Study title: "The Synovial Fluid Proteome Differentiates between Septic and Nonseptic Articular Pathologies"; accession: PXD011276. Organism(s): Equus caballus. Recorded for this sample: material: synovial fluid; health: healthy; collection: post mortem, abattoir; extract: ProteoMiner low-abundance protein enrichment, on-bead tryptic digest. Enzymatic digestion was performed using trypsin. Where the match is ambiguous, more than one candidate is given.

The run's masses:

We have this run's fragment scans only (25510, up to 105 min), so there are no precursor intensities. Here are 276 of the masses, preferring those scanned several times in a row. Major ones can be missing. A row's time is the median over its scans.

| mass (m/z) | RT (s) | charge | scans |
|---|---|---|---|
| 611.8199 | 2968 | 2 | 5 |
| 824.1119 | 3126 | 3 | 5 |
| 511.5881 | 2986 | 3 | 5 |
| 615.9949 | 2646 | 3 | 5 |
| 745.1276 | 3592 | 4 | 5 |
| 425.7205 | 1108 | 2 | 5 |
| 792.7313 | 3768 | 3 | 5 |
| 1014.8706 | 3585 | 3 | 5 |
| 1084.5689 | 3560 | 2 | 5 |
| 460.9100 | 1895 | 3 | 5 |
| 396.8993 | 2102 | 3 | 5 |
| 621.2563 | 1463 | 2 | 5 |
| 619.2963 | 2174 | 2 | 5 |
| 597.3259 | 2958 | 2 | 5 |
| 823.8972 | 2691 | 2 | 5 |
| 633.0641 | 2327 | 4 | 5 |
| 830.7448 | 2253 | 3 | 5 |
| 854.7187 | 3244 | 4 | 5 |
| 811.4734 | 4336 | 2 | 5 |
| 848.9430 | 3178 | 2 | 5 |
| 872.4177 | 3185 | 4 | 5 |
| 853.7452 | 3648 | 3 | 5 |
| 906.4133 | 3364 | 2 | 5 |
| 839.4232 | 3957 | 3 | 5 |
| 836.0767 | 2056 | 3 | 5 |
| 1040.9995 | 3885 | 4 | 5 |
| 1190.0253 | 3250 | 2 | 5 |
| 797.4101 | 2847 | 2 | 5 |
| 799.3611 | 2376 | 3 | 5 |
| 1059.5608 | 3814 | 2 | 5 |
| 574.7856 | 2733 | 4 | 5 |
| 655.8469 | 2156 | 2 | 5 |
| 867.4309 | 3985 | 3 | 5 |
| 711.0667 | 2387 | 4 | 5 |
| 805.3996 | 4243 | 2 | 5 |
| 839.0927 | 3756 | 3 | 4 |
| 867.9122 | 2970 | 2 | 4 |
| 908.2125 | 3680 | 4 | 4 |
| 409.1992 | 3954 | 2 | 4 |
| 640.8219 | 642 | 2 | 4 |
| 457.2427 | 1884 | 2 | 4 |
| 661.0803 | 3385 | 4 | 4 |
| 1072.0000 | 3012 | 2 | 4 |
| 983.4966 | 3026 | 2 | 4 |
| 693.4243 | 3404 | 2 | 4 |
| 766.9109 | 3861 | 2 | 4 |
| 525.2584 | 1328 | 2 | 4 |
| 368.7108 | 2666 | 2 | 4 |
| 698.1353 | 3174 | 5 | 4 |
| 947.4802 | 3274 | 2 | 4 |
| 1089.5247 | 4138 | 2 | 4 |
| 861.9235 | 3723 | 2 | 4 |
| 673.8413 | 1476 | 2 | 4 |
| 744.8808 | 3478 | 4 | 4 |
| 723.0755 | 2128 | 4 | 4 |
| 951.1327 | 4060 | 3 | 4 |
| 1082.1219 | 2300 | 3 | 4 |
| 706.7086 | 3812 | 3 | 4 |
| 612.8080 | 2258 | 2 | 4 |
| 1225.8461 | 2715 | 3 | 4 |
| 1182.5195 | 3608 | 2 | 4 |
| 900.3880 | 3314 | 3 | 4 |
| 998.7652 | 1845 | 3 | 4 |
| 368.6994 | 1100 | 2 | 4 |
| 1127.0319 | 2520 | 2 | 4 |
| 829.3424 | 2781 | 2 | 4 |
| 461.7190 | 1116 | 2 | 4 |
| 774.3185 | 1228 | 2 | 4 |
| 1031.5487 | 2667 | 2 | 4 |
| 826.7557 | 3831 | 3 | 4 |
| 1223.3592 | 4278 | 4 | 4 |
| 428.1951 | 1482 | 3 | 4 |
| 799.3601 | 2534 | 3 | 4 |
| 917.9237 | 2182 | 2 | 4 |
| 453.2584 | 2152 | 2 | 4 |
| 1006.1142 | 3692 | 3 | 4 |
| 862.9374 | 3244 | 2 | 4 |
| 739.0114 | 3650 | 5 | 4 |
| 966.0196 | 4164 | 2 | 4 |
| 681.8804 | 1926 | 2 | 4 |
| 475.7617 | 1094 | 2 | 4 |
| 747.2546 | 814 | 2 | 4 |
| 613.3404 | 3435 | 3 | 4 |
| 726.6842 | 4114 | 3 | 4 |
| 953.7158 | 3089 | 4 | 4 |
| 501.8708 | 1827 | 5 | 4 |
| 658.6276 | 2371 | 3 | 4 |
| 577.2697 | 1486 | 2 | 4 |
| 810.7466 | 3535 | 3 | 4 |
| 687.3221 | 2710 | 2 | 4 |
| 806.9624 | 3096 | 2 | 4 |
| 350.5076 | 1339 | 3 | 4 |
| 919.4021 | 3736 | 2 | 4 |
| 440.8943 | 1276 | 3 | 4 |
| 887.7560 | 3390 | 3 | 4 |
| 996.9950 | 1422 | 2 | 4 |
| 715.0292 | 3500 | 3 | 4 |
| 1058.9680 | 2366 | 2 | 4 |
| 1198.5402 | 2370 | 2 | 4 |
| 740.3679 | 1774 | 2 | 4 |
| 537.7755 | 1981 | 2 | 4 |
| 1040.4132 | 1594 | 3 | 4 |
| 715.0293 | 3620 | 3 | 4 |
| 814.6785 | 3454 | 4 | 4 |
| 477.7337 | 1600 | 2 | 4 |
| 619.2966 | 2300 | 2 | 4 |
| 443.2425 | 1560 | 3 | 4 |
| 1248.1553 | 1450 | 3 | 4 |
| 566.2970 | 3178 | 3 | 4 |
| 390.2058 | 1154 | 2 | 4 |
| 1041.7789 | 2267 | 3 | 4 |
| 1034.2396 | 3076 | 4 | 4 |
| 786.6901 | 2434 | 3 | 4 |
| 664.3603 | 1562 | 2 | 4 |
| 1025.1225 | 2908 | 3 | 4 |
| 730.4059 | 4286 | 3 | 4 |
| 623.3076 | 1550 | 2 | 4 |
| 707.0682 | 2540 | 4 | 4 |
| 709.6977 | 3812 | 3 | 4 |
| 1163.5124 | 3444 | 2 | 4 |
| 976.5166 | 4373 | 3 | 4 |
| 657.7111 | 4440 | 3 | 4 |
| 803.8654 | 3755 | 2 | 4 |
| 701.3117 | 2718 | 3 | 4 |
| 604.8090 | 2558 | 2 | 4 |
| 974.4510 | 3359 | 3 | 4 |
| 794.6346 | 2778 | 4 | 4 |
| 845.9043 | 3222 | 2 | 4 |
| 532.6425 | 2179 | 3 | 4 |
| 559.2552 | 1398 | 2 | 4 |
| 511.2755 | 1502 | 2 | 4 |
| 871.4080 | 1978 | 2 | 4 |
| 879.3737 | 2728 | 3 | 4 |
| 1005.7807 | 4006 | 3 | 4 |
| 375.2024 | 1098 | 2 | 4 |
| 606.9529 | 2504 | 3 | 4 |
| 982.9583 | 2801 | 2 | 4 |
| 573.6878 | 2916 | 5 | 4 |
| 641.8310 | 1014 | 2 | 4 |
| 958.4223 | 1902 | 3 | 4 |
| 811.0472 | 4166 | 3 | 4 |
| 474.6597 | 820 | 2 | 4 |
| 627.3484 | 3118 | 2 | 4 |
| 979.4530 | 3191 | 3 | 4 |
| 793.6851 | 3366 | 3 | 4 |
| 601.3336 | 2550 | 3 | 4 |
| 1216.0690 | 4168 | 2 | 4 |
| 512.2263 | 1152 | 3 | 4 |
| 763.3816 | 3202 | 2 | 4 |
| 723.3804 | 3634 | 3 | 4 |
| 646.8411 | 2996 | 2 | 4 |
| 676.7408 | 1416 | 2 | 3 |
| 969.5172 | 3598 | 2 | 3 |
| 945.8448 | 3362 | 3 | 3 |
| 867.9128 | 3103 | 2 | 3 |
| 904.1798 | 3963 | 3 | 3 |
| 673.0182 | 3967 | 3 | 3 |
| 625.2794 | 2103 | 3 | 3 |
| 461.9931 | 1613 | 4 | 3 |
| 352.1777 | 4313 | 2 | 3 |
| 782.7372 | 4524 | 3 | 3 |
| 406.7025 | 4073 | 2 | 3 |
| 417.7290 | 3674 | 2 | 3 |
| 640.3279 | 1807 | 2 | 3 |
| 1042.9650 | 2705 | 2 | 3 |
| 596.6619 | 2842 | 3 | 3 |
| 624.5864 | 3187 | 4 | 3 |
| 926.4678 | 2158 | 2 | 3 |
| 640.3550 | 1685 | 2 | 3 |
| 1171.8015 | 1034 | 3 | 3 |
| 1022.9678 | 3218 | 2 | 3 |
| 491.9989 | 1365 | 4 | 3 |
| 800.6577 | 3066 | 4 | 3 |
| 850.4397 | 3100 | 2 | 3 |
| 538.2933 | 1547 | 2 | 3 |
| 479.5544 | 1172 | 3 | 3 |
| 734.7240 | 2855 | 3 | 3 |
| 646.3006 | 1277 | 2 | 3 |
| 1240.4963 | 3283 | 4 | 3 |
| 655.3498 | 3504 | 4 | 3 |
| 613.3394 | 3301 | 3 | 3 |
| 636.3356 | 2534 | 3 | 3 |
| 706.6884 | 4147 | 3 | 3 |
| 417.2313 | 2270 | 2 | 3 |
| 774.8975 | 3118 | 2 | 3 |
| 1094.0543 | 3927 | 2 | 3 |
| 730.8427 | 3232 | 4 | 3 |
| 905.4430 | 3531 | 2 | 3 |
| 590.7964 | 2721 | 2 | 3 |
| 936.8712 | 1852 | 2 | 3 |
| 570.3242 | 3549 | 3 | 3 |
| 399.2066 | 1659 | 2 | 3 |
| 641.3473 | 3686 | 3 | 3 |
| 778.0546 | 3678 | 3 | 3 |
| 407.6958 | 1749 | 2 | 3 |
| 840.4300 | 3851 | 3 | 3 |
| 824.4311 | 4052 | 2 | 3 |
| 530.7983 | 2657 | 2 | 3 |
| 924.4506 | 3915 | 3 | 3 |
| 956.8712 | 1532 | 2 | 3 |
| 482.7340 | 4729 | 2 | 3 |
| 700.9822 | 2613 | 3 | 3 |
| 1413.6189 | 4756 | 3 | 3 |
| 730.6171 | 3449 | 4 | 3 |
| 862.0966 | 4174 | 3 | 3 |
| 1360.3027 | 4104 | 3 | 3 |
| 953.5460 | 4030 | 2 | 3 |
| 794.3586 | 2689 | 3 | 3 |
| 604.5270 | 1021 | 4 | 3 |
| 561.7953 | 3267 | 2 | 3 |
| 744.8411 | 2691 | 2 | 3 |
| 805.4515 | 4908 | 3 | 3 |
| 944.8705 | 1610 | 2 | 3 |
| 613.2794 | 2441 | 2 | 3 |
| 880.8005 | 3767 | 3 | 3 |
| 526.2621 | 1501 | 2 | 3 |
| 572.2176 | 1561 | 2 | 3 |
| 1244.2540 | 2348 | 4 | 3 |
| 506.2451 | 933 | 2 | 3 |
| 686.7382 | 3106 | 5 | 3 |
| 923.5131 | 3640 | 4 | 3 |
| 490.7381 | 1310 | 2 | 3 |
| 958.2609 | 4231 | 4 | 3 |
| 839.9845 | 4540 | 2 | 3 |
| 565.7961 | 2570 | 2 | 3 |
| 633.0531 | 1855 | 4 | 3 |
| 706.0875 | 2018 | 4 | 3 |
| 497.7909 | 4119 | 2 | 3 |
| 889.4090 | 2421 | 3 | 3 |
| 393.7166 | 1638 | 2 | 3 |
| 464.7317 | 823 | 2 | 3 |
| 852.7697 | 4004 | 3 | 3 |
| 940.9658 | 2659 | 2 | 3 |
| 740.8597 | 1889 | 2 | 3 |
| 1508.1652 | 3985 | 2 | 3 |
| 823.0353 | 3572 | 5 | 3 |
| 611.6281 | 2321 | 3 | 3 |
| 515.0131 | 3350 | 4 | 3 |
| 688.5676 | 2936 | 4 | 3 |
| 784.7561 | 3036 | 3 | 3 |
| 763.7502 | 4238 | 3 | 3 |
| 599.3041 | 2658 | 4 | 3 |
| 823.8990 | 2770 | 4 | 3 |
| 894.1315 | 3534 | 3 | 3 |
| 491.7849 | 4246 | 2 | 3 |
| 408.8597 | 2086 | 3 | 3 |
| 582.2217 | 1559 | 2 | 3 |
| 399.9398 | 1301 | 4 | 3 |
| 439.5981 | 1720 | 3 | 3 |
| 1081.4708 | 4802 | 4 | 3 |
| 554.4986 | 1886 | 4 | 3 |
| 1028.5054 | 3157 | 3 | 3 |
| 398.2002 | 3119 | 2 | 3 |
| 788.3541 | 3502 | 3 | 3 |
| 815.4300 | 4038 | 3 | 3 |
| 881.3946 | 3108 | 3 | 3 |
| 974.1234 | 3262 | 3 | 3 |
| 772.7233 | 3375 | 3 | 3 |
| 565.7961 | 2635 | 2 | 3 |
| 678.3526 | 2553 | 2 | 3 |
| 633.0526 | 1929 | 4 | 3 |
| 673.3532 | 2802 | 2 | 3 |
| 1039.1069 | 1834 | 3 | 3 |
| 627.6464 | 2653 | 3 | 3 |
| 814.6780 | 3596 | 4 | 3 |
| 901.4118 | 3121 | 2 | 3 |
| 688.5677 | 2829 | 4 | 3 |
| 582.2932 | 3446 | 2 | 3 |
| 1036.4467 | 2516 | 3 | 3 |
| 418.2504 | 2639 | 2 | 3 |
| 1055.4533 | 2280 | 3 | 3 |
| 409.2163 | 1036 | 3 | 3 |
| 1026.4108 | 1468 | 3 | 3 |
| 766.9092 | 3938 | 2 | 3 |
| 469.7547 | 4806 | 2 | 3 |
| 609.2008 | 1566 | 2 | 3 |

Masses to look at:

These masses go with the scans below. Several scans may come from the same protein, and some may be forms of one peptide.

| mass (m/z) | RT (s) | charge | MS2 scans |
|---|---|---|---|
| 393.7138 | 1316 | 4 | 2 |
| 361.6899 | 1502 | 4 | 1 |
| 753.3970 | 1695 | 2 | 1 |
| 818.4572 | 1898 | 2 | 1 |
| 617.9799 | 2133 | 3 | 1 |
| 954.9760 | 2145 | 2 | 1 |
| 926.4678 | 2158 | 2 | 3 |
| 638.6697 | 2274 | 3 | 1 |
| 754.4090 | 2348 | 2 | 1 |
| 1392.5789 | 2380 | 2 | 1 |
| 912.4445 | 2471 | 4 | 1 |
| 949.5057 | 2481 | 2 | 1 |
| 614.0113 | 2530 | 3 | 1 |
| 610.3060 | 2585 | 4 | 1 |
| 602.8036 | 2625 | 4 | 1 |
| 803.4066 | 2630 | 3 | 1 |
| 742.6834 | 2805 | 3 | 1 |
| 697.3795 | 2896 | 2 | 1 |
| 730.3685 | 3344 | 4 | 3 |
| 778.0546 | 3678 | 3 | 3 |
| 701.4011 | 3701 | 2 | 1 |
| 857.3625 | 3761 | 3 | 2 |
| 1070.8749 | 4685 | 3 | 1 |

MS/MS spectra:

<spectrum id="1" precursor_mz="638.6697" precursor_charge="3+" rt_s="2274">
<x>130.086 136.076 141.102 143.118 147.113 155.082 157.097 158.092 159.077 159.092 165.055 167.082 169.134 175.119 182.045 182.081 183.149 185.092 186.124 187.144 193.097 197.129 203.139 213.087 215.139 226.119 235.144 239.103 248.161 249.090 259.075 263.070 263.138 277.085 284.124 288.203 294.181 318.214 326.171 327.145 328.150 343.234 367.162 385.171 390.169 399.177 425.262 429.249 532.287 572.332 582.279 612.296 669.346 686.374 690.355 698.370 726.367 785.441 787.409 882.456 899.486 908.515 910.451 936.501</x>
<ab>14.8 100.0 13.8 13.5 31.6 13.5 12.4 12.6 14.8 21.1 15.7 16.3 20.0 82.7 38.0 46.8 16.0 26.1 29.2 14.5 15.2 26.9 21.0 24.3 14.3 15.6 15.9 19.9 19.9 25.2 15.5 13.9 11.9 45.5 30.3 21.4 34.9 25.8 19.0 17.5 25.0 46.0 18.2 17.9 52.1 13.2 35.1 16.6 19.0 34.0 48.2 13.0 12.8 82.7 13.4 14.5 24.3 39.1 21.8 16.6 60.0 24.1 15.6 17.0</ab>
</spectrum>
Peak annotations: 175.12 [y1] | 288.20 [y2] | 425.26 [y3] | 572.33 [y4] | 686.37 [y5] | 785.44 [y6] | 899.49 [y7] | 277.09 [b2] | 390.17 [b3] | 158.09 [y1-NH3] | 669.35 [y5-NH3] | 882.46 [y7-NH3] | 690.36 [y12-NH3 2+] | 213.09 [b2-CH4SO] | 259.08 [b2-H2O] | 326.17 [b3-CH4SO] | 249.09 [a2] | 284.12 [internal PGE] | 385.17 [internal PGET] | 399.18 [internal NFH] | 612.30 [internal PGETLN]
ID: M[Oxidation]ELKPGETLNVNFHLR (prob. 99%)

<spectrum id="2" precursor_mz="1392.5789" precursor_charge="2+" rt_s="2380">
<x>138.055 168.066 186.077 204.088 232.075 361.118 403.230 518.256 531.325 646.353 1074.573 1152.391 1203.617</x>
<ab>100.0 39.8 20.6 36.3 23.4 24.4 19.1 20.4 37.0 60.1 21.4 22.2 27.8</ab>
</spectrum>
Peak annotations: 531.33 [y4] | 646.35 [y5] | 1074.57 [y9] | 1203.62 [y10] | 232.08 [b2] | 361.12 [b3] | 1152.39 [b9]
ID: C[Carbamidomethyl]AEESC[Carbamidomethyl]FMHQADDEVTLDDRLDK (prob. 90%)

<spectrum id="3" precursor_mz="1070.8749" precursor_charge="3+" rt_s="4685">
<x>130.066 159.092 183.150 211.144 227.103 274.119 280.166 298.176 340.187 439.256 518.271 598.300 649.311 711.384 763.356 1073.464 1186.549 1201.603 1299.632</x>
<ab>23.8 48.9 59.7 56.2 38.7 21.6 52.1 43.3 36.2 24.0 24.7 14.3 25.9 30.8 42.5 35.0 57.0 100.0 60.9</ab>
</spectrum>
Peak annotations: 518.27 [y4] | 649.31 [y5] | 763.36 [y6] | 1201.60 [y10] | 1073.46 [b10] | 1186.55 [b11] | 1299.63 [b12] | 183.15 [internal LP-CO] | 211.14 [internal LP] | 227.10 [internal PE] | 274.12 [internal SW] | 280.17 [internal PLS-H2O] | 298.18 [internal PLS] | 340.19 [internal IPE] | 439.26 [internal PELV] | 598.30 [internal PLSWN] | 711.38 [internal PLSWNI] | 159.09 [imm W]
ID: DSLSSHNQFGILPLSWNIPELVNMGQWK (prob. 90%)

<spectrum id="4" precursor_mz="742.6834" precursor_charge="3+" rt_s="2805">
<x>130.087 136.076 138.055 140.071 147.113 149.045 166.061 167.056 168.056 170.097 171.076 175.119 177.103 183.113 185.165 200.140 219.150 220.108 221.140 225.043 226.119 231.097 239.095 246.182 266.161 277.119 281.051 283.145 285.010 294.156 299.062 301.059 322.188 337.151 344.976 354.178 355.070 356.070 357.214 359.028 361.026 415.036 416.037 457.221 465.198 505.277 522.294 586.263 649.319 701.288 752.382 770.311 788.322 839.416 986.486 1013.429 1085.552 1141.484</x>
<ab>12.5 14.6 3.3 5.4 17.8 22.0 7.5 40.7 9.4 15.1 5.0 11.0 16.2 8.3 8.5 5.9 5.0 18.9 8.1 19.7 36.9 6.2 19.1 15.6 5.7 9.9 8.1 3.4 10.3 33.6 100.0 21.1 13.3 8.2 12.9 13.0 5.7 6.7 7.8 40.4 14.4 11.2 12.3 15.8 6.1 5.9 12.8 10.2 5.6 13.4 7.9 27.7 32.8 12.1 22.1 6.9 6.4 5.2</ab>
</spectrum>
Peak annotations: 147.11 [y1] | 246.18 [y2] | 522.29 [y4] | 752.38 [y6] | 839.42 [y7] | 986.49 [y8] | 1085.55 [y9] | 294.16 [b2] | 457.22 [b3] | 586.26 [b4] | 701.29 [b5] | 788.32 [b6] | 1013.43 [b8] | 1141.48 [b9] | 130.09 [y1-NH3] | 357.21 [y3-H2O] | 220.11 [b3-H2O 2+] | 770.31 [b6-H2O] | 266.16 [a2] | 354.18 [internal PQQ] | 465.20 [internal FSTE] | 136.08 [imm Y]
ID: [Carbamidomethyl]-VHYEDSPQQVFSTEFEVK (prob. 65%) / VH[Carbamidomethyl]YEDSPQQVFSTEFEVK (prob. 10%)
Same sequence; the site is what is uncertain.

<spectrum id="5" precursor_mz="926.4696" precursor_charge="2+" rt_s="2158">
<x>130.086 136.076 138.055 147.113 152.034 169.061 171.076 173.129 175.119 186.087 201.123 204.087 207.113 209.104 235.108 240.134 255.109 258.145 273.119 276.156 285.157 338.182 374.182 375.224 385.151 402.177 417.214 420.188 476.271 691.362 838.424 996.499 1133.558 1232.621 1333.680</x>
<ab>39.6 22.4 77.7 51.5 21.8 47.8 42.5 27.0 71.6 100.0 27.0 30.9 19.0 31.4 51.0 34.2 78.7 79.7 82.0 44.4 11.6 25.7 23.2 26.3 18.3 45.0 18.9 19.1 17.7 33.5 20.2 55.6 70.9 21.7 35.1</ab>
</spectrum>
Peak annotations: 147.11 [y1] | 276.16 [y2] | 375.22 [y3] | 476.27 [y4] | 691.36 [y7] | 838.42 [y8] | 996.50 [y10] | 1133.56 [y11] | 1232.62 [y12] | 1333.68 [y13] | 186.09 [b2] | 273.12 [b3] | 420.19 [b4] | 130.09 [y1-NH3] | 258.15 [y2-H2O] | 169.06 [b2-NH3] | 255.11 [b3-H2O] | 402.18 [b4-H2O] | 173.13 [internal VT-CO] | 201.12 [internal VT] | 207.11 [internal SF-CO] | 209.10 [internal HA] | 235.11 [internal SF] | 338.18 [internal TVH]
ID: GQSFVTVHASFGGTTVEK (prob. 99%)

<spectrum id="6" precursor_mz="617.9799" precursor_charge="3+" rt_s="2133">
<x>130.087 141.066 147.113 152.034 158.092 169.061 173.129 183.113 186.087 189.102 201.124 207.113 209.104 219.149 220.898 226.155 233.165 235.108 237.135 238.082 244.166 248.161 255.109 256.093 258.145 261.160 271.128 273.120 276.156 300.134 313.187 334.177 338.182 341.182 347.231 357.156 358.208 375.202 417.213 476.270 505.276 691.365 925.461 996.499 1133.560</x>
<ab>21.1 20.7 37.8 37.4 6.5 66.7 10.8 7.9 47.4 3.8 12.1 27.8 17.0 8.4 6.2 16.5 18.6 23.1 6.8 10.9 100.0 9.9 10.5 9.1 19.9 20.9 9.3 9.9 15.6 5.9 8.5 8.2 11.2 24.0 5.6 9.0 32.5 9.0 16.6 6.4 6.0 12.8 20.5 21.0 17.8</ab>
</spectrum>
Same neutral mass as scan 5, at another charge and at about the same time. The peaks in common include that scan's b2, b3, y1, y2, y4, y7, y10 and y11.
Peak annotations: 147.11 [y1] | 276.16 [y2] | 476.27 [y4] | 691.37 [y7] | 925.46 [y9] | 996.50 [y10] | 1133.56 [y11] | 186.09 [b2] | 273.12 [b3] | 130.09 [y1-NH3] | 258.15 [y2-H2O] | 169.06 [b2-NH3] | 255.11 [b3-H2O] | 256.09 [b3-NH3] | 158.09 [a2] | 334.18 [internal SFV] | 338.18 [internal TVH]
ID: GQSFVTVHASFGGTTVEK (prob. 99%)

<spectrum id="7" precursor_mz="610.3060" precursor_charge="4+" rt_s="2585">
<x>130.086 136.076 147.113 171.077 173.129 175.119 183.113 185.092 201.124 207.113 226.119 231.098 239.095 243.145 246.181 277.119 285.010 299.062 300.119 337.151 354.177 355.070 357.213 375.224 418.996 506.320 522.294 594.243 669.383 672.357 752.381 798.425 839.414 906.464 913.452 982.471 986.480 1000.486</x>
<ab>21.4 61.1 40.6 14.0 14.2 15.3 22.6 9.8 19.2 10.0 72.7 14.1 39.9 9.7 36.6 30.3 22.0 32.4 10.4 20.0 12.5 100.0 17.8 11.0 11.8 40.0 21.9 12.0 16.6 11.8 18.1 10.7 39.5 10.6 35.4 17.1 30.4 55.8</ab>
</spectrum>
Peak annotations: 147.11 [y1] | 246.18 [y2] | 375.22 [y3] | 522.29 [y4] | 752.38 [y6] | 839.41 [y7] | 986.48 [y8] | 506.32 [b4] | 669.38 [b5] | 798.43 [b6] | 913.45 [b7] | 1000.49 [b8] | 130.09 [y1-NH3] | 357.21 [y3-H2O] | 982.47 [b8-H2O] | 185.09 [internal SP] | 226.12 [internal PQ] | 231.10 [internal TE] | 277.12 [internal EF] | 300.12 [internal DSP] | 354.18 [internal PQQ] | 136.08 [imm Y]
ID: IRVHYEDSPQQVFSTEFEVK (prob. 99%)

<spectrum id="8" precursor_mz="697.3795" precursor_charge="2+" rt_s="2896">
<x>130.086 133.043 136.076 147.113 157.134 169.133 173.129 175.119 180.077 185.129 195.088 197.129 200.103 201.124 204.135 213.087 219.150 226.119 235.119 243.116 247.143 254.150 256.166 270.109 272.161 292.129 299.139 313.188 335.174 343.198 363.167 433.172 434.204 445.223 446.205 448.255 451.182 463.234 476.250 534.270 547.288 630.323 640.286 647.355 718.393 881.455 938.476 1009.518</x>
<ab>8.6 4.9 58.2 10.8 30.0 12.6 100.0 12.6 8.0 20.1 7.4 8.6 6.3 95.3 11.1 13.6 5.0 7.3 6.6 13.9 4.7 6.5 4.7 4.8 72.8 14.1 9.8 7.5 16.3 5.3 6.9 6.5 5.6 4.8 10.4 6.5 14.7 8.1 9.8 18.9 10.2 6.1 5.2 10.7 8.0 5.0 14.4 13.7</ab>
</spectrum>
Peak annotations: 147.11 [y1] | 204.14 [y2] | 335.17 [y3] | 463.23 [y4] | 534.27 [y5] | 647.36 [y6] | 718.39 [y7] | 881.46 [y8] | 938.48 [y9] | 1009.52 [y10] | 201.12 [b2] | 272.16 [b3] | 130.09 [y1-NH3] | 445.22 [y4-H2O] | 446.21 [y4-NH3] | 630.32 [y6-NH3] | 254.15 [b3-H2O] | 173.13 [a2] | 157.13 [internal AI-CO] | 185.13 [internal AI] | 200.10 [internal AQ] | 256.17 [internal AIA] | 292.13 [internal AGY] | 313.19 [internal LAQ] | 363.17 [internal AGYA] | 136.08 [imm Y]
ID: TVAIAGYALAQMGK (prob. 99%)

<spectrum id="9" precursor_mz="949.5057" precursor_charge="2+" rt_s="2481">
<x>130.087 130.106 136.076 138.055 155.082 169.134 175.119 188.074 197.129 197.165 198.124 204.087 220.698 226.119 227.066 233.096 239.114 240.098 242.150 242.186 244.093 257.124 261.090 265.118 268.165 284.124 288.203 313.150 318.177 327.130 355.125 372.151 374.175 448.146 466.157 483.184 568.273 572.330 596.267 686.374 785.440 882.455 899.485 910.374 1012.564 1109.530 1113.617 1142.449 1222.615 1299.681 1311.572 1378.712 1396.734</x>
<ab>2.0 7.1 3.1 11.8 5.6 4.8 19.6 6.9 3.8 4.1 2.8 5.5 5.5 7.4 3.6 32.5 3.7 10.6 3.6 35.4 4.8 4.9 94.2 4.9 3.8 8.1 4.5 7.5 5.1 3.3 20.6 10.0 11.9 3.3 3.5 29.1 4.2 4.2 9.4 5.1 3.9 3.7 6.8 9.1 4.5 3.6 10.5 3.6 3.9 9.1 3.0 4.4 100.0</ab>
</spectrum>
Against scan 1, this peptide measures about 15.99 Da lighter. Recurring here: that scan's y1, y2, y4, y5, y6 and y7. Moved by the same mass: scan 1's b2 to 261.09, b3 to 374.18.
Peak annotations: 175.12 [y1] | 288.20 [y2] | 572.33 [y4] | 686.37 [y5] | 785.44 [y6] | 899.49 [y7] | 1012.56 [y8] | 1113.62 [y9] | 1299.68 [y11] | 1396.73 [y12] | 261.09 [b2] | 374.18 [b3] | 882.46 [y7-NH3] | 1378.71 [y12-H2O] | 233.10 [a2] | 155.08 [internal PG] | 242.19 [internal LK] | 284.12 [internal PGE]
ID: MELKPGETLNVNFHLR (prob. 99%)

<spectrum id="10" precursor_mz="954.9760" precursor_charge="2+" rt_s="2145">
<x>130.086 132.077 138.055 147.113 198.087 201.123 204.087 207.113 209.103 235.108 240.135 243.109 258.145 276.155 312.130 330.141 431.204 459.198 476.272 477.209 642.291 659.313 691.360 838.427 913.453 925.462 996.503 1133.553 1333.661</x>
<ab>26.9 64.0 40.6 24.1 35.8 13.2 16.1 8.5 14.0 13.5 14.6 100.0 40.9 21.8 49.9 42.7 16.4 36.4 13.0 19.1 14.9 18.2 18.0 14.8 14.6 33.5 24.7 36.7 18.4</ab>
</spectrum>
Against scan 5, the neutral mass is about 57.01 Da heavier. Recurring here: scan 5's y1, y2, y4, y7, y8, y10 and y11. Shifted by that mass: scan 5's b3 to 330.14, b4 to 477.21.
Peak annotations: 147.11 [y1] | 276.16 [y2] | 476.27 [y4] | 691.36 [y7] | 838.43 [y8] | 925.46 [y9] | 996.50 [y10] | 1133.55 [y11] | 243.11 [b2] | 330.14 [b3] | 477.21 [b4] | 913.45 [b8] | 130.09 [y1-NH3] | 258.15 [y2-H2O] | 312.13 [b3-H2O] | 459.20 [b4-H2O] | 659.31 [b6-H2O] | 201.12 [internal VT] | 207.11 [internal SF-CO] | 209.10 [internal HA] | 235.11 [internal SF]
ID: [Carbamidomethyl]-GQSFVTVHASFGGTTVEK (prob. 75%)

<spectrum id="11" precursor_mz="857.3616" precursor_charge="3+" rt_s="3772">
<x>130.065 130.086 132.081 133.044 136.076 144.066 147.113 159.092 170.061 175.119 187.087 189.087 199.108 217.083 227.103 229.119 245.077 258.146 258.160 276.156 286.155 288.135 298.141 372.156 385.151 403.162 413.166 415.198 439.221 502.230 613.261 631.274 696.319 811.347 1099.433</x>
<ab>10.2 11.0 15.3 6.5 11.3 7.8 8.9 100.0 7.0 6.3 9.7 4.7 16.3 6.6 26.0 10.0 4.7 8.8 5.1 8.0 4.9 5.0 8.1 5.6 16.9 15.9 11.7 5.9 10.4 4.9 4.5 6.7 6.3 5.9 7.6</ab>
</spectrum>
Peak annotations: 147.11 [y1] | 276.16 [y2] | 439.22 [y3] | 696.32 [y5] | 811.35 [y6] | 1099.43 [y8] | 217.08 [b2] | 403.16 [b3] | 502.23 [b4] | 631.27 [b5] | 130.09 [y1-NH3] | 258.15 [y2-H2O] | 385.15 [b3-H2O] | 613.26 [b5-H2O] | 189.09 [a2] | 199.11 [internal PE-CO] | 227.10 [internal PE] | 229.12 [internal VE] | 245.08 [internal DE] | 258.16 [internal WV-CO] | 286.16 [internal WV] | 288.14 [internal TW] | 298.14 [internal PEA] | 413.17 [internal PEAD] | 415.20 [internal WVE] | 133.04 [imm C(cam)] | 136.08 [imm Y] | 159.09 [imm W]
ID: DTWVELWPEADEC[Carbamidomethyl]QDEQYEK (prob. 99%)

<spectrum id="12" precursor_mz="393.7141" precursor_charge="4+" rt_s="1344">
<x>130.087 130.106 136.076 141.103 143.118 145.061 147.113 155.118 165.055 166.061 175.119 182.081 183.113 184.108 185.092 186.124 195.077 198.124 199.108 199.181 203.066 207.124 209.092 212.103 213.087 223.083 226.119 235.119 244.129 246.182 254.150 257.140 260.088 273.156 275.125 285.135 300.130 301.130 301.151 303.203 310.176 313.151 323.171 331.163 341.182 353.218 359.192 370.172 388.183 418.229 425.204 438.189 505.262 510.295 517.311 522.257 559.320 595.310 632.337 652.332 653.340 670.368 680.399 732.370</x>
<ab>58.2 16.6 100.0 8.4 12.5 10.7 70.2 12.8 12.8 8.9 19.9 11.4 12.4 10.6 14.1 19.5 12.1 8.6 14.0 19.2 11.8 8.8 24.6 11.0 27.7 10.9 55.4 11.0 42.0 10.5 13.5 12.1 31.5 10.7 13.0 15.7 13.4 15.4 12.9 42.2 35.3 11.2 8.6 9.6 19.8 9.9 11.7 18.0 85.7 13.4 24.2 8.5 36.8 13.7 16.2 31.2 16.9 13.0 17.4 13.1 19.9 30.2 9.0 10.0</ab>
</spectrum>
Peak annotations: 147.11 [y1] | 246.18 [y2] | 303.20 [y3] | 418.23 [y4] | 505.26 [y5] | 670.37 [b6] | 130.09 [y1-NH3] | 244.13 [y5-H2O 2+] | 183.11 [b2-NH3] | 254.15 [b3-NH3] | 353.22 [b4-NH3] | 653.34 [b6-NH3] | 260.09 [internal SDG] | 438.19 [internal YHH] | 136.08 [imm Y]
ID: KAAVYHHFISDGVK (prob. 90%)

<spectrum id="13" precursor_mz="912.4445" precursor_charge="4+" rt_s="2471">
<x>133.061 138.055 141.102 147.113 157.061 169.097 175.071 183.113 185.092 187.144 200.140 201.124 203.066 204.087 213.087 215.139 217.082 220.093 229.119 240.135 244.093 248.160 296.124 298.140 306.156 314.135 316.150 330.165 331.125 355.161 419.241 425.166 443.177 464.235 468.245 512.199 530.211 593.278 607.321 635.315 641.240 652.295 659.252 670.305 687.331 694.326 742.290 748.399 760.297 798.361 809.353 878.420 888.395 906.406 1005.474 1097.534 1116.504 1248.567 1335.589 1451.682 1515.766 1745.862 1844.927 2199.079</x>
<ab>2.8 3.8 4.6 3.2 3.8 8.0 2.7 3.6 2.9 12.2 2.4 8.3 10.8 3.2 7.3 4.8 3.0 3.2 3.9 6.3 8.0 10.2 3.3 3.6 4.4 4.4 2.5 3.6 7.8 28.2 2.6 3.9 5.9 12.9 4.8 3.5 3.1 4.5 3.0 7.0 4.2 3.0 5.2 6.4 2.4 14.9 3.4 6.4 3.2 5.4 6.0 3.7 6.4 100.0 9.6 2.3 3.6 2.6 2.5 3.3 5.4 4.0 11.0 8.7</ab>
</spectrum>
Peak annotations: 147.11 [y1] | 248.16 [y2] | 464.24 [y4] | 593.28 [y5] | 694.33 [y6] | 809.35 [y7] | 906.41 [y8] | 1005.47 [y9] | 1248.57 [y11] | 1335.59 [y12] | 215.14 [b2] | 330.17 [b3] | 635.32 [b6] | 748.40 [b7] | 1745.86 [b16] | 1844.93 [b17] | 2199.08 [b21] | 888.40 [y8-H2O] | 1116.50 [y10-NH3] | 187.14 [a2] | 607.32 [a6] | 141.10 [internal PA-CO] | 169.10 [internal PA] | 175.07 [internal SD-CO] | 183.11 [internal LS-H2O] | 185.09 [internal DP-CO] | 201.12 [internal LS] | 203.07 [internal SD] | 213.09 [internal DP] | 217.08 [internal DT] | 229.12 [internal LD] | 240.14 [internal PAA] | 244.09 [internal DQ] | 296.12 [internal PDT-H2O] | 298.14 [internal DLS-H2O] | 306.16 [internal PAH] | 314.14 [internal PDT] | 316.15 [internal DLS] | 331.13 [internal SDQ] | 355.16 [internal PAAD] | 419.24 [internal PAHL] | 443.18 [internal PDTE] | 468.25 [internal PAADL] | 530.21 [internal PDTES] | 659.25 [internal PDTESE]
ID: TLDPAHLGQNGVQREEVPAADLSDQVPDTESETK (prob. 99%)

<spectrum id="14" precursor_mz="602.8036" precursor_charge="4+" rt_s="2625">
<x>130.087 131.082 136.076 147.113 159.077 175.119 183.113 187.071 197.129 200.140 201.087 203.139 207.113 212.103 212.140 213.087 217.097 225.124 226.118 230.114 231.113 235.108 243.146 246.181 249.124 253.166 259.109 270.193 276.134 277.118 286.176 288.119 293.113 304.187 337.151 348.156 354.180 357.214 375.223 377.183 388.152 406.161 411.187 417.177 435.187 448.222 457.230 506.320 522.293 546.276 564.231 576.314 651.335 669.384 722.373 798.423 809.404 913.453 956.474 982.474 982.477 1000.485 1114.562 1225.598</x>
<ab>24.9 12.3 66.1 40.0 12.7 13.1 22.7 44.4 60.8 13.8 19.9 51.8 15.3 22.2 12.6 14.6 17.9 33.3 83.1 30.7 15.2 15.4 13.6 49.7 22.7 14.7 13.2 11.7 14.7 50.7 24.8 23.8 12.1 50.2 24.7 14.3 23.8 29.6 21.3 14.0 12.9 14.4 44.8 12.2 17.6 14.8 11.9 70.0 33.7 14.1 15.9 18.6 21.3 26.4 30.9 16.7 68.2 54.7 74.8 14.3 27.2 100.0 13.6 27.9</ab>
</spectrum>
Peak annotations: 147.11 [y1] | 246.18 [y2] | 375.22 [y3] | 522.29 [y4] | 651.34 [y5] | 722.37 [y6] | 809.40 [y7] | 956.47 [y8] | 270.19 [b2] | 506.32 [b4] | 669.38 [b5] | 798.42 [b6] | 913.45 [b7] | 457.23 [b7 2+] | 1000.49 [b8] | 1225.60 [b10] | 130.09 [y1-NH3] | 357.21 [y3-H2O] | 253.17 [b2-NH3] | 448.22 [b7-H2O 2+] | 982.47 [b8-H2O] | 131.08 [internal SA-CO] | 159.08 [internal SA] | 201.09 [internal AE] | 207.11 [internal FS-CO] | 217.10 [internal FS-H2O] | 226.12 [internal PQ] | 235.11 [internal FS] | 249.12 [internal EF-CO] | 259.11 [internal EF-H2O] | 277.12 [internal EF] | 288.12 [internal SAE] | 293.11 [internal YE] | 348.16 [internal AEF] | 354.18 [internal PQQ] | 388.15 [internal EFE-H2O] | 406.16 [internal EFE] | 435.19 [internal FSAE] | 136.08 [imm Y]
ID: IRVHYEDSPQQVFSAEFEVK (prob. 99%)

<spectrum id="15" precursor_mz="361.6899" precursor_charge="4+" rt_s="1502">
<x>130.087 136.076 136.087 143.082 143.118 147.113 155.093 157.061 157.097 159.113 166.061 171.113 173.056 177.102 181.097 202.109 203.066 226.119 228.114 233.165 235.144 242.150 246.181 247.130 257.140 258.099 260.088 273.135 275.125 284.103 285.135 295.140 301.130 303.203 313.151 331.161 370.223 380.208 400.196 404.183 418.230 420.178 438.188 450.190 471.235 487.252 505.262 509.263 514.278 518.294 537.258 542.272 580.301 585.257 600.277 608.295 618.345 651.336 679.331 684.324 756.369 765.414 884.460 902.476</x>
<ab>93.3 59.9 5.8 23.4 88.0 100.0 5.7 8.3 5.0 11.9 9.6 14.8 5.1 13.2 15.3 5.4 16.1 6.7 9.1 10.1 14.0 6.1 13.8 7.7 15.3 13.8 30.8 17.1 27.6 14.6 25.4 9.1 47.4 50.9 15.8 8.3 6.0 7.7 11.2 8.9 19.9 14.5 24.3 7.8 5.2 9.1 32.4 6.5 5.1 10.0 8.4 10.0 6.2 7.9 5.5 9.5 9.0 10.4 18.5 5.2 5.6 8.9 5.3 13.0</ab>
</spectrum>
Relative to scan 12, this peptide measures about 128.10 Da lighter. Shared peaks include that scan's y1, y2, y3, y4 and y5. Moved by the same mass: that scan's b6 to 542.27 (b5 here).
Peak annotations: 147.11 [y1] | 246.18 [y2] | 303.20 [y3] | 418.23 [y4] | 505.26 [y5] | 618.35 [y6] | 765.41 [y7] | 902.48 [y8] | 651.34 [y11 2+] | 143.08 [b2] | 242.15 [b3] | 542.27 [b5] | 679.33 [b6] | 400.20 [b11 3+] | 130.09 [y1-NH3] | 487.25 [y5-H2O] | 884.46 [y8-H2O] | 331.16 [b6-H2O 2+] | 514.28 [a5] | 143.12 [internal AV-CO] | 157.10 [internal GV] | 171.11 [internal AV] | 173.06 [internal DG] | 203.07 [internal SD] | 247.13 [internal HH-CO] | 257.14 [internal HF-CO] | 260.09 [internal SDG] | 273.14 [internal YH-CO] | 275.13 [internal HH] | 285.14 [internal HF] | 301.13 [internal YH] | 438.19 [internal YHH] | 471.24 [internal AVYH] | 537.26 [internal VYHH] | 585.26 [internal YHHF] | 136.08 [imm Y]
ID: AAVYHHFISDGVK (prob. 99%)

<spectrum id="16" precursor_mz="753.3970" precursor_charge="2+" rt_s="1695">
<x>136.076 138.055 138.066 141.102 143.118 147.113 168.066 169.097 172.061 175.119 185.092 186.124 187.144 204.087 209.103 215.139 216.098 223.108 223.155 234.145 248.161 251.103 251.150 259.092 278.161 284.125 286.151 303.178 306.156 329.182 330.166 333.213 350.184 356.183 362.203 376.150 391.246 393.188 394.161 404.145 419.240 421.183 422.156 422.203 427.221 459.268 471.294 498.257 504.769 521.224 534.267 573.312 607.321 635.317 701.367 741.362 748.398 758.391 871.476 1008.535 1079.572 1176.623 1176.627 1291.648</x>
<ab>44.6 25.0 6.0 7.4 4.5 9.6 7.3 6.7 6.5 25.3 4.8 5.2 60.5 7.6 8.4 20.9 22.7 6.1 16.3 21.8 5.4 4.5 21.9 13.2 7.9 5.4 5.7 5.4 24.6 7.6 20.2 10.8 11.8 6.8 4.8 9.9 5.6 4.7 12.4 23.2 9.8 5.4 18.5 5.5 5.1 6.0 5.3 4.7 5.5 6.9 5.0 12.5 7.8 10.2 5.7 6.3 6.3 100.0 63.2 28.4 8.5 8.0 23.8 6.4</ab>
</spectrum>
Against scan 13, the neutral mass is about 2140.97 Da lighter. Recurring here: scan 13's b2, b3, b6 and b7.
Peak annotations: 175.12 [y1] | 303.18 [y2] | 459.27 [y4] | 573.31 [y5] | 701.37 [y6] | 758.39 [y7] | 871.48 [y8] | 1008.54 [y9] | 504.77 [y9 2+] | 1079.57 [y10] | 1176.62 [y11] | 1291.65 [y12] | 215.14 [b2] | 330.17 [b3] | 427.22 [b4] | 498.26 [b5] | 635.32 [b6] | 748.40 [b7] | 286.15 [y2-NH3] | 741.36 [y7-NH3] | 187.14 [a2] | 607.32 [a6] | 141.10 [internal PA-CO] | 169.10 [internal PA] | 209.10 [internal AH] | 223.16 [internal HL-CO] | 251.15 [internal HL] | 284.13 [internal DPA] | 306.16 [internal PAH] | 419.24 [internal PAHL] | 421.18 [internal DPAH]
ID: TLDPAHLGQNGVQR (prob. 99%)

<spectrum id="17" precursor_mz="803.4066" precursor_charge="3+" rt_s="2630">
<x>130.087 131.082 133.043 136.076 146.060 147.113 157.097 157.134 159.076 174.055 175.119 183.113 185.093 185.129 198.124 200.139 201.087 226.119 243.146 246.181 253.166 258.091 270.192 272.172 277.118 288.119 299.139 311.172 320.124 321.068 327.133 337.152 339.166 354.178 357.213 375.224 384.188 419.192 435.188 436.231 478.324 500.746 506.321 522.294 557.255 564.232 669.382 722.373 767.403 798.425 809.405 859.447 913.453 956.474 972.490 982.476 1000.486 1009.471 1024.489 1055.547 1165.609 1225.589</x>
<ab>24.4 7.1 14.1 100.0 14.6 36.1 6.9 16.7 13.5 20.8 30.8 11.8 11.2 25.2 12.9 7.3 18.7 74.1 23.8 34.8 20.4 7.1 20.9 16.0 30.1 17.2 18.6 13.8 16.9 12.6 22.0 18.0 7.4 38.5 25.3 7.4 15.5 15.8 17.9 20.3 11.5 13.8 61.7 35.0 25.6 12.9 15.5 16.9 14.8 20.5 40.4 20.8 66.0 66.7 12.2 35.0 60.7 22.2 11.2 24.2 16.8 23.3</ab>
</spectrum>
Same neutral mass as scan 14, at another charge and at about the same time. Shared peaks include that scan's b10, y1, y2, y3, y4, y6, y7 and y8.
Peak annotations: 147.11 [y1] | 246.18 [y2] | 375.22 [y3] | 522.29 [y4] | 722.37 [y6] | 809.41 [y7] | 956.47 [y8] | 1055.55 [y9] | 270.19 [b2] | 506.32 [b4] | 669.38 [b5] | 798.43 [b6] | 913.45 [b7] | 1000.49 [b8] | 500.75 [b8 2+] | 1225.59 [b10] | 130.09 [y1-NH3] | 357.21 [y3-H2O] | 253.17 [b2-NH3] | 982.48 [b8-H2O] | 478.32 [a4] | 972.49 [a8] | 131.08 [internal SA-CO] | 157.10 [internal SP-CO] | 159.08 [internal SA] | 185.09 [internal SP] | 198.12 [internal PQ-CO] | 201.09 [internal AE] | 226.12 [internal PQ] | 277.12 [internal EF] | 288.12 [internal SAE] | 354.18 [internal PQQ] | 435.19 [internal FSAE] | 136.08 [imm Y]
ID: IRVHYEDSPQQVFSAEFEVK (prob. 90%)

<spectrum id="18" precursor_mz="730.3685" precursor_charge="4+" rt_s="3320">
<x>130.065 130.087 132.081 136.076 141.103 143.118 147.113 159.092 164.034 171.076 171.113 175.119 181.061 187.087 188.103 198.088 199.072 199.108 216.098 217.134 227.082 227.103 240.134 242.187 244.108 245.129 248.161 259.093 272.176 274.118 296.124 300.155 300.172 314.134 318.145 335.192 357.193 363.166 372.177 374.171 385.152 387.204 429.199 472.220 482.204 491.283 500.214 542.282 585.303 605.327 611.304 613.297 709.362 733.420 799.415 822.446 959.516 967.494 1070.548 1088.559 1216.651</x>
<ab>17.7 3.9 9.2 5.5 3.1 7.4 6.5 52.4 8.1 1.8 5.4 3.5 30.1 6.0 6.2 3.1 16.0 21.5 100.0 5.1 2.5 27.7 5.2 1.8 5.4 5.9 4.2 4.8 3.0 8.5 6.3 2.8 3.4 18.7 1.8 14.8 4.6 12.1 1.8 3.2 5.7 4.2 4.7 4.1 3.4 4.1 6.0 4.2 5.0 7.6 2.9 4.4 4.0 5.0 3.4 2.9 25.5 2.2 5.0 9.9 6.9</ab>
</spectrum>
Peak annotations: 147.11 [y1] | 248.16 [y2] | 335.19 [y3] | 491.28 [y5] | 605.33 [y6] | 733.42 [y7] | 959.52 [y9] | 1088.56 [y10] | 1216.65 [y11] | 216.10 [b2] | 363.17 [b3] | 130.09 [y1-NH3] | 1070.55 [y10-H2O] | 198.09 [b2-H2O] | 199.07 [b2-NH3] | 188.10 [a2] | 143.12 [internal GI-CO] | 171.11 [internal GI] | 199.11 [internal PE-CO] | 217.13 [internal FP-CO] | 227.10 [internal PE] | 242.19 [internal LK] | 244.11 [internal WG] | 245.13 [internal FP] | 259.09 [internal EE] | 272.18 [internal WL-CO] | 274.12 [internal SW] | 296.12 [internal PES-H2O] | 300.16 [internal GIE] | 300.17 [internal WL] | 314.13 [internal PES] | 357.19 [internal LWG] | 372.18 [internal IEE] | 374.17 [internal FPE] | 387.20 [internal SWL] | 429.20 [internal GIEE] | 500.21 [internal PESW] | 613.30 [internal PESWL]
ID: SQFPESWLWGIEELKEPEKNGVSTK (prob. 90%)

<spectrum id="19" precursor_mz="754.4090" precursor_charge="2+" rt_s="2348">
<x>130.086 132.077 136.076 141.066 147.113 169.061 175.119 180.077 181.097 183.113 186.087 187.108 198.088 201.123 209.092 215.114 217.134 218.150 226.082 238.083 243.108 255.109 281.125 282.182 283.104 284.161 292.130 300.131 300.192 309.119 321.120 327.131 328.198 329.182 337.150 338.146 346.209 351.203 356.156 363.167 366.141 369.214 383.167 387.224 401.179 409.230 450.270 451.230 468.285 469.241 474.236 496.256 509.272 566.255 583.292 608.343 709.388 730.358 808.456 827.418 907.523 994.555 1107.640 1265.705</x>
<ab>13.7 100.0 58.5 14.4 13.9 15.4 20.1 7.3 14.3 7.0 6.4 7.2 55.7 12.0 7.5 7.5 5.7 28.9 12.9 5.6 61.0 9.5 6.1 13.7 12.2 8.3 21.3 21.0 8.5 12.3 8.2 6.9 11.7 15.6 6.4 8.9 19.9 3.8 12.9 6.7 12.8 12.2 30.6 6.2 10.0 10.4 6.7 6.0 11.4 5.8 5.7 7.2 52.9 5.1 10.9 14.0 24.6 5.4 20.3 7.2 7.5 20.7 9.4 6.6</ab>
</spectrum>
Peak annotations: 147.11 [y1] | 218.15 [y2] | 346.21 [y3] | 509.27 [y4] | 608.34 [y5] | 709.39 [y6] | 808.46 [y7] | 907.52 [y8] | 994.56 [y9] | 1107.64 [y10] | 1265.71 [y12] | 243.11 [b2] | 300.13 [b3] | 401.18 [b4] | 130.09 [y1-NH3] | 201.12 [y2-NH3] | 328.20 [y3-H2O] | 329.18 [y3-NH3] | 226.08 [b2-NH3] | 283.10 [b3-NH3] | 383.17 [b4-H2O] | 496.26 [b5-H2O] | 215.11 [a2] | 186.09 [internal QG] | 187.11 [internal SV] | 282.18 [internal LSV-H2O] | 292.13 [internal YQ] | 300.19 [internal LSV] | 363.17 [internal YQA] | 387.22 [internal SVVT] | 136.08 [imm Y]
ID: [Carbamidomethyl]-GQGTLSVVTVYQAK (prob. 65%)

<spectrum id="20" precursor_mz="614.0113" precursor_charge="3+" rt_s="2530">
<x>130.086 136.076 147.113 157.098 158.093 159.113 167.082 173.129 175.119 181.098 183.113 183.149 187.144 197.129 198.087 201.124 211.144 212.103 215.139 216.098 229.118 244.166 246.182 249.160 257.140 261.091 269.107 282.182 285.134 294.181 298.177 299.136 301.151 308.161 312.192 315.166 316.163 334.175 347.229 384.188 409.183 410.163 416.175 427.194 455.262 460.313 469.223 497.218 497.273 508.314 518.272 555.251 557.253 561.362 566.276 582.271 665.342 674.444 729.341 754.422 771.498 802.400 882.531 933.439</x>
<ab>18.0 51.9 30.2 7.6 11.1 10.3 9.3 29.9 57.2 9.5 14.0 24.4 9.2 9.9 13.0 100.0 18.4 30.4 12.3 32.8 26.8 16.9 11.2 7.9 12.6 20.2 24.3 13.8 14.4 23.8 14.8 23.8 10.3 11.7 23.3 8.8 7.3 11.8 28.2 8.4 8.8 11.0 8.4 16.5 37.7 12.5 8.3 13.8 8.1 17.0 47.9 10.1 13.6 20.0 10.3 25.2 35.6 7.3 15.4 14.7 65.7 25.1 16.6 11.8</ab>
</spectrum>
Peak annotations: 147.11 [y1] | 246.18 [y2] | 347.23 [y3] | 460.31 [y4] | 561.36 [y5] | 674.44 [y6] | 771.50 [y7] | 201.12 [b2] | 130.09 [y1-NH3] | 882.53 [y8-NH3] | 183.11 [b2-H2O] | 282.18 [b3-H2O] | 497.27 [b5-H2O] | 173.13 [a2] | 294.18 [internal PLT-H2O] | 299.14 [internal PNS] | 301.15 [internal SVN] | 312.19 [internal PLT] | 315.17 [internal VNT] | 427.19 [internal NTPN] | 555.25 [internal PNSQQ]
ID: LSVNTPNSQQPLTITVK (prob. 99%)

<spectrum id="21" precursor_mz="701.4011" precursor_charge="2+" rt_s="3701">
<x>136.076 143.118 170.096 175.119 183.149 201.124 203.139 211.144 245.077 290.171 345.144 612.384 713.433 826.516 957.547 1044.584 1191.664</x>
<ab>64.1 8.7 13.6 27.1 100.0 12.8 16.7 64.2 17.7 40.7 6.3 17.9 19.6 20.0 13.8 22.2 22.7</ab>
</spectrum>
Peak annotations: 175.12 [y1] | 612.38 [y5] | 713.43 [y6] | 826.52 [y7] | 1044.58 [y9] | 1191.66 [y10] | 211.14 [b2] | 183.15 [a2]
ID: PLFSMITPNILR (prob. 99%)

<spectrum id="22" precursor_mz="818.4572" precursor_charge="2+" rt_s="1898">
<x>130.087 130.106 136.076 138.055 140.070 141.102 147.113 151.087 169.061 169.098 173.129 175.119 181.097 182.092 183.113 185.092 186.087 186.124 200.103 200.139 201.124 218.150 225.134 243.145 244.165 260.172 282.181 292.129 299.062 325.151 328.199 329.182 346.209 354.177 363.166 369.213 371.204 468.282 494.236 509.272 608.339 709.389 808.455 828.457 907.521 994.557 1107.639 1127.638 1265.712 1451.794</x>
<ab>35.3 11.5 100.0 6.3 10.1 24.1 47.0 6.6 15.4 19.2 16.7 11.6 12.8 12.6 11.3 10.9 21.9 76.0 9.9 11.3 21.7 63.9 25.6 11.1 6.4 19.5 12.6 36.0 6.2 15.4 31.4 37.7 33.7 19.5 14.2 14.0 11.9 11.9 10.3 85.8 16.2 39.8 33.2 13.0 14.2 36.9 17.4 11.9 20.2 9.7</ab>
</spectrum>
Peak annotations: 147.11 [y1] | 218.15 [y2] | 346.21 [y3] | 509.27 [y4] | 608.34 [y5] | 709.39 [y6] | 808.46 [y7] | 907.52 [y8] | 994.56 [y9] | 1107.64 [y10] | 1265.71 [y12] | 186.12 [b2] | 243.15 [b3] | 371.20 [b4] | 828.46 [b9] | 1127.64 [b12] | 130.09 [y1-NH3] | 200.14 [y2-H2O] | 201.12 [y2-NH3] | 328.20 [y3-H2O] | 329.18 [y3-NH3] | 169.10 [b2-NH3] | 225.13 [b3-H2O] | 354.18 [b4-NH3] | 186.09 [internal GQ] | 200.10 [internal QA] | 292.13 [internal YQ] | 363.17 [internal YQA] | 136.08 [imm Y]
ID: GKGQGTLSVVTVYQAK (prob. 99%)

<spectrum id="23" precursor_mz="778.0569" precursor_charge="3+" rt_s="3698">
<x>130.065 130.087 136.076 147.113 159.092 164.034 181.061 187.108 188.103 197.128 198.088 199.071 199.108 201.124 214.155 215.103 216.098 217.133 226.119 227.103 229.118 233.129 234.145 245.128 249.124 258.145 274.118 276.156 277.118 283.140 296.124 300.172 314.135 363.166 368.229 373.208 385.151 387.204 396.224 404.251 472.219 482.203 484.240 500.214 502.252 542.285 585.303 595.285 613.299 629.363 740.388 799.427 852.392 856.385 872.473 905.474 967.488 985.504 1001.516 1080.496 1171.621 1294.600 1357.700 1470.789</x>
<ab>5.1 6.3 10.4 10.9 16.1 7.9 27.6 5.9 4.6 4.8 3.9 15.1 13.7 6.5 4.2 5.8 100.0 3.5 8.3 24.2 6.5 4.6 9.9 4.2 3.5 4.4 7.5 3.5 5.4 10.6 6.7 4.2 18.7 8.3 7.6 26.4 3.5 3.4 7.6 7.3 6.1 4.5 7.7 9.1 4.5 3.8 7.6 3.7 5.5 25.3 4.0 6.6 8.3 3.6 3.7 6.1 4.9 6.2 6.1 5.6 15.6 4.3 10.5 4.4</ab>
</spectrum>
Relative to scan 18, the neutral mass is about 586.30 Da lighter. Recurring here: scan 18's b2, b3 and y1. Moved by the same mass: scan 18's y10 to 502.25 (y4 here).
Peak annotations: 147.11 [y1] | 276.16 [y2] | 373.21 [y3] | 187.11 [y3 2+] | 502.25 [y4] | 872.47 [y7] | 1001.52 [y8] | 1171.62 [y10] | 1357.70 [y11] | 1470.79 [y12] | 985.50 [y16 2+] | 216.10 [b2] | 363.17 [b3] | 130.09 [y1-NH3] | 258.15 [y2-H2O] | 484.24 [y4-H2O] | 198.09 [b2-H2O] | 199.07 [b2-NH3] | 188.10 [a2] | 199.11 [internal PE-CO] | 217.13 [internal FP-CO] | 227.10 [internal PE] | 245.13 [internal FP] | 274.12 [internal SW] | 296.12 [internal PES-H2O] | 300.17 [internal WL] | 314.14 [internal PES] | 387.20 [internal SWL] | 500.21 [internal PESW] | 613.30 [internal PESWL] | 159.09 [imm W]
ID: SQFPESWLWGIEELKEPEK (prob. 99%)

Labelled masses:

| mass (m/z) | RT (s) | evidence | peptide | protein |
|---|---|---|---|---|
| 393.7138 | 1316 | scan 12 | KAAVYHHFISDGVK | a variant or close relative of Complement C3 (A0A9L0RG95) |
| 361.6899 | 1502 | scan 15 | AAVYHHFISDGVK | a variant or close relative of Complement C3 (A0A9L0RG95) |
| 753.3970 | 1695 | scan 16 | TLDPAHLGQNGVQR | a variant or close relative of Complement C3 (A0A9L0RG95) |
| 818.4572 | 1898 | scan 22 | GKGQGTLSVVTVYQAK | a variant or close relative of Complement C3 (A0A9L0RG95) |
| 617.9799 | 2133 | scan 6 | GQSFVTVHASFGGTTVEK | Complement C3 (A0A9L0RG95) |
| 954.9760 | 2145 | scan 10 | [Carbamidomethyl]-GQSFVTVHASFGGTTVEK (uncertain) | Complement C3 (A0A9L0RG95), if the peptide is right |
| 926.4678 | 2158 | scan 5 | GQSFVTVHASFGGTTVEK | Complement C3 (A0A9L0RG95) |
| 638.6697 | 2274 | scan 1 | M[Oxidation]ELKPGETLNVNFHLR | a variant or close relative of Complement C3 (A0A9L0RG95) |
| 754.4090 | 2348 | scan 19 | [Carbamidomethyl]-GQGTLSVVTVYQAK (uncertain) | a variant or close relative of Complement C3 (A0A9L0RG95), if the peptide is right |
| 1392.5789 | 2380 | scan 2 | C[Carbamidomethyl]AEESC[Carbamidomethyl]FMHQADDEVTLDDRLDK | a variant or close relative of Complement C3 (A0A9L0RG95) |
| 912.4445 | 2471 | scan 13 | TLDPAHLGQNGVQREEVPAADLSDQVPDTESETK | a variant or close relative of Complement C3 (A0A9L0RG95) |
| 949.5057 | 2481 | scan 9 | MELKPGETLNVNFHLR | a variant or close relative of Complement C3 (A0A9L0RG95) |
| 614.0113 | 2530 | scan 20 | LSVNTPNSQQPLTITVK | a variant or close relative of Complement C3 (A0A9L0RG95) |
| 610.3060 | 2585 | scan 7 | IRVHYEDSPQQVFSTEFEVK | a variant or close relative of Complement C3 (A0A9L0RG95) |
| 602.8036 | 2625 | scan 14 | IRVHYEDSPQQVFSAEFEVK | Complement C3 (A0A9L0RG95) |
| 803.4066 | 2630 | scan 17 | IRVHYEDSPQQVFSAEFEVK | Complement C3 (A0A9L0RG95) |
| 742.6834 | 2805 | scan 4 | [Carbamidomethyl]-VHYEDSPQQVFSTEFEVK (uncertain) | a variant or close relative of Complement C3 (A0A9L0RG95), if the peptide is right |
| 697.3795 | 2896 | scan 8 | TVAIAGYALAQMGK | a variant or close relative of Complement C3 (A0A9L0RG95) |
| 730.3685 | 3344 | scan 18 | SQFPESWLWGIEELKEPEKNGVSTK | a variant or close relative of Complement C3 (A0A9L0RG95) |
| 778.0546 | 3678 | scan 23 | SQFPESWLWGIEELKEPEK | a variant or close relative of Complement C3 (A0A9L0RG95) |
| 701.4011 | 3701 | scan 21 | PLFSMITPNILR | Complement C3 (A0A9L0RG95) |
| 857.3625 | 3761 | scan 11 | DTWVELWPEADEC[Carbamidomethyl]QDEQYEK | a variant or close relative of Complement C3 (A0A9L0RG95) |
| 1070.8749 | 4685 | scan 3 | DSLSSHNQFGILPLSWNIPELVNMGQWK | Complement C3 (A0A9L0RG95) |

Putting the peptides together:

- Scans 1, 2, 3, 5, 6, 7, 8, 9, 11, 12, 13, 14, 15, 16, 17, 18, 20, 21, 22 and 23: 17 peptides of Complement C3 (C3, A0A9L0RG95) or of its close relatives. Scans 4, 10 and 19 may belong here too.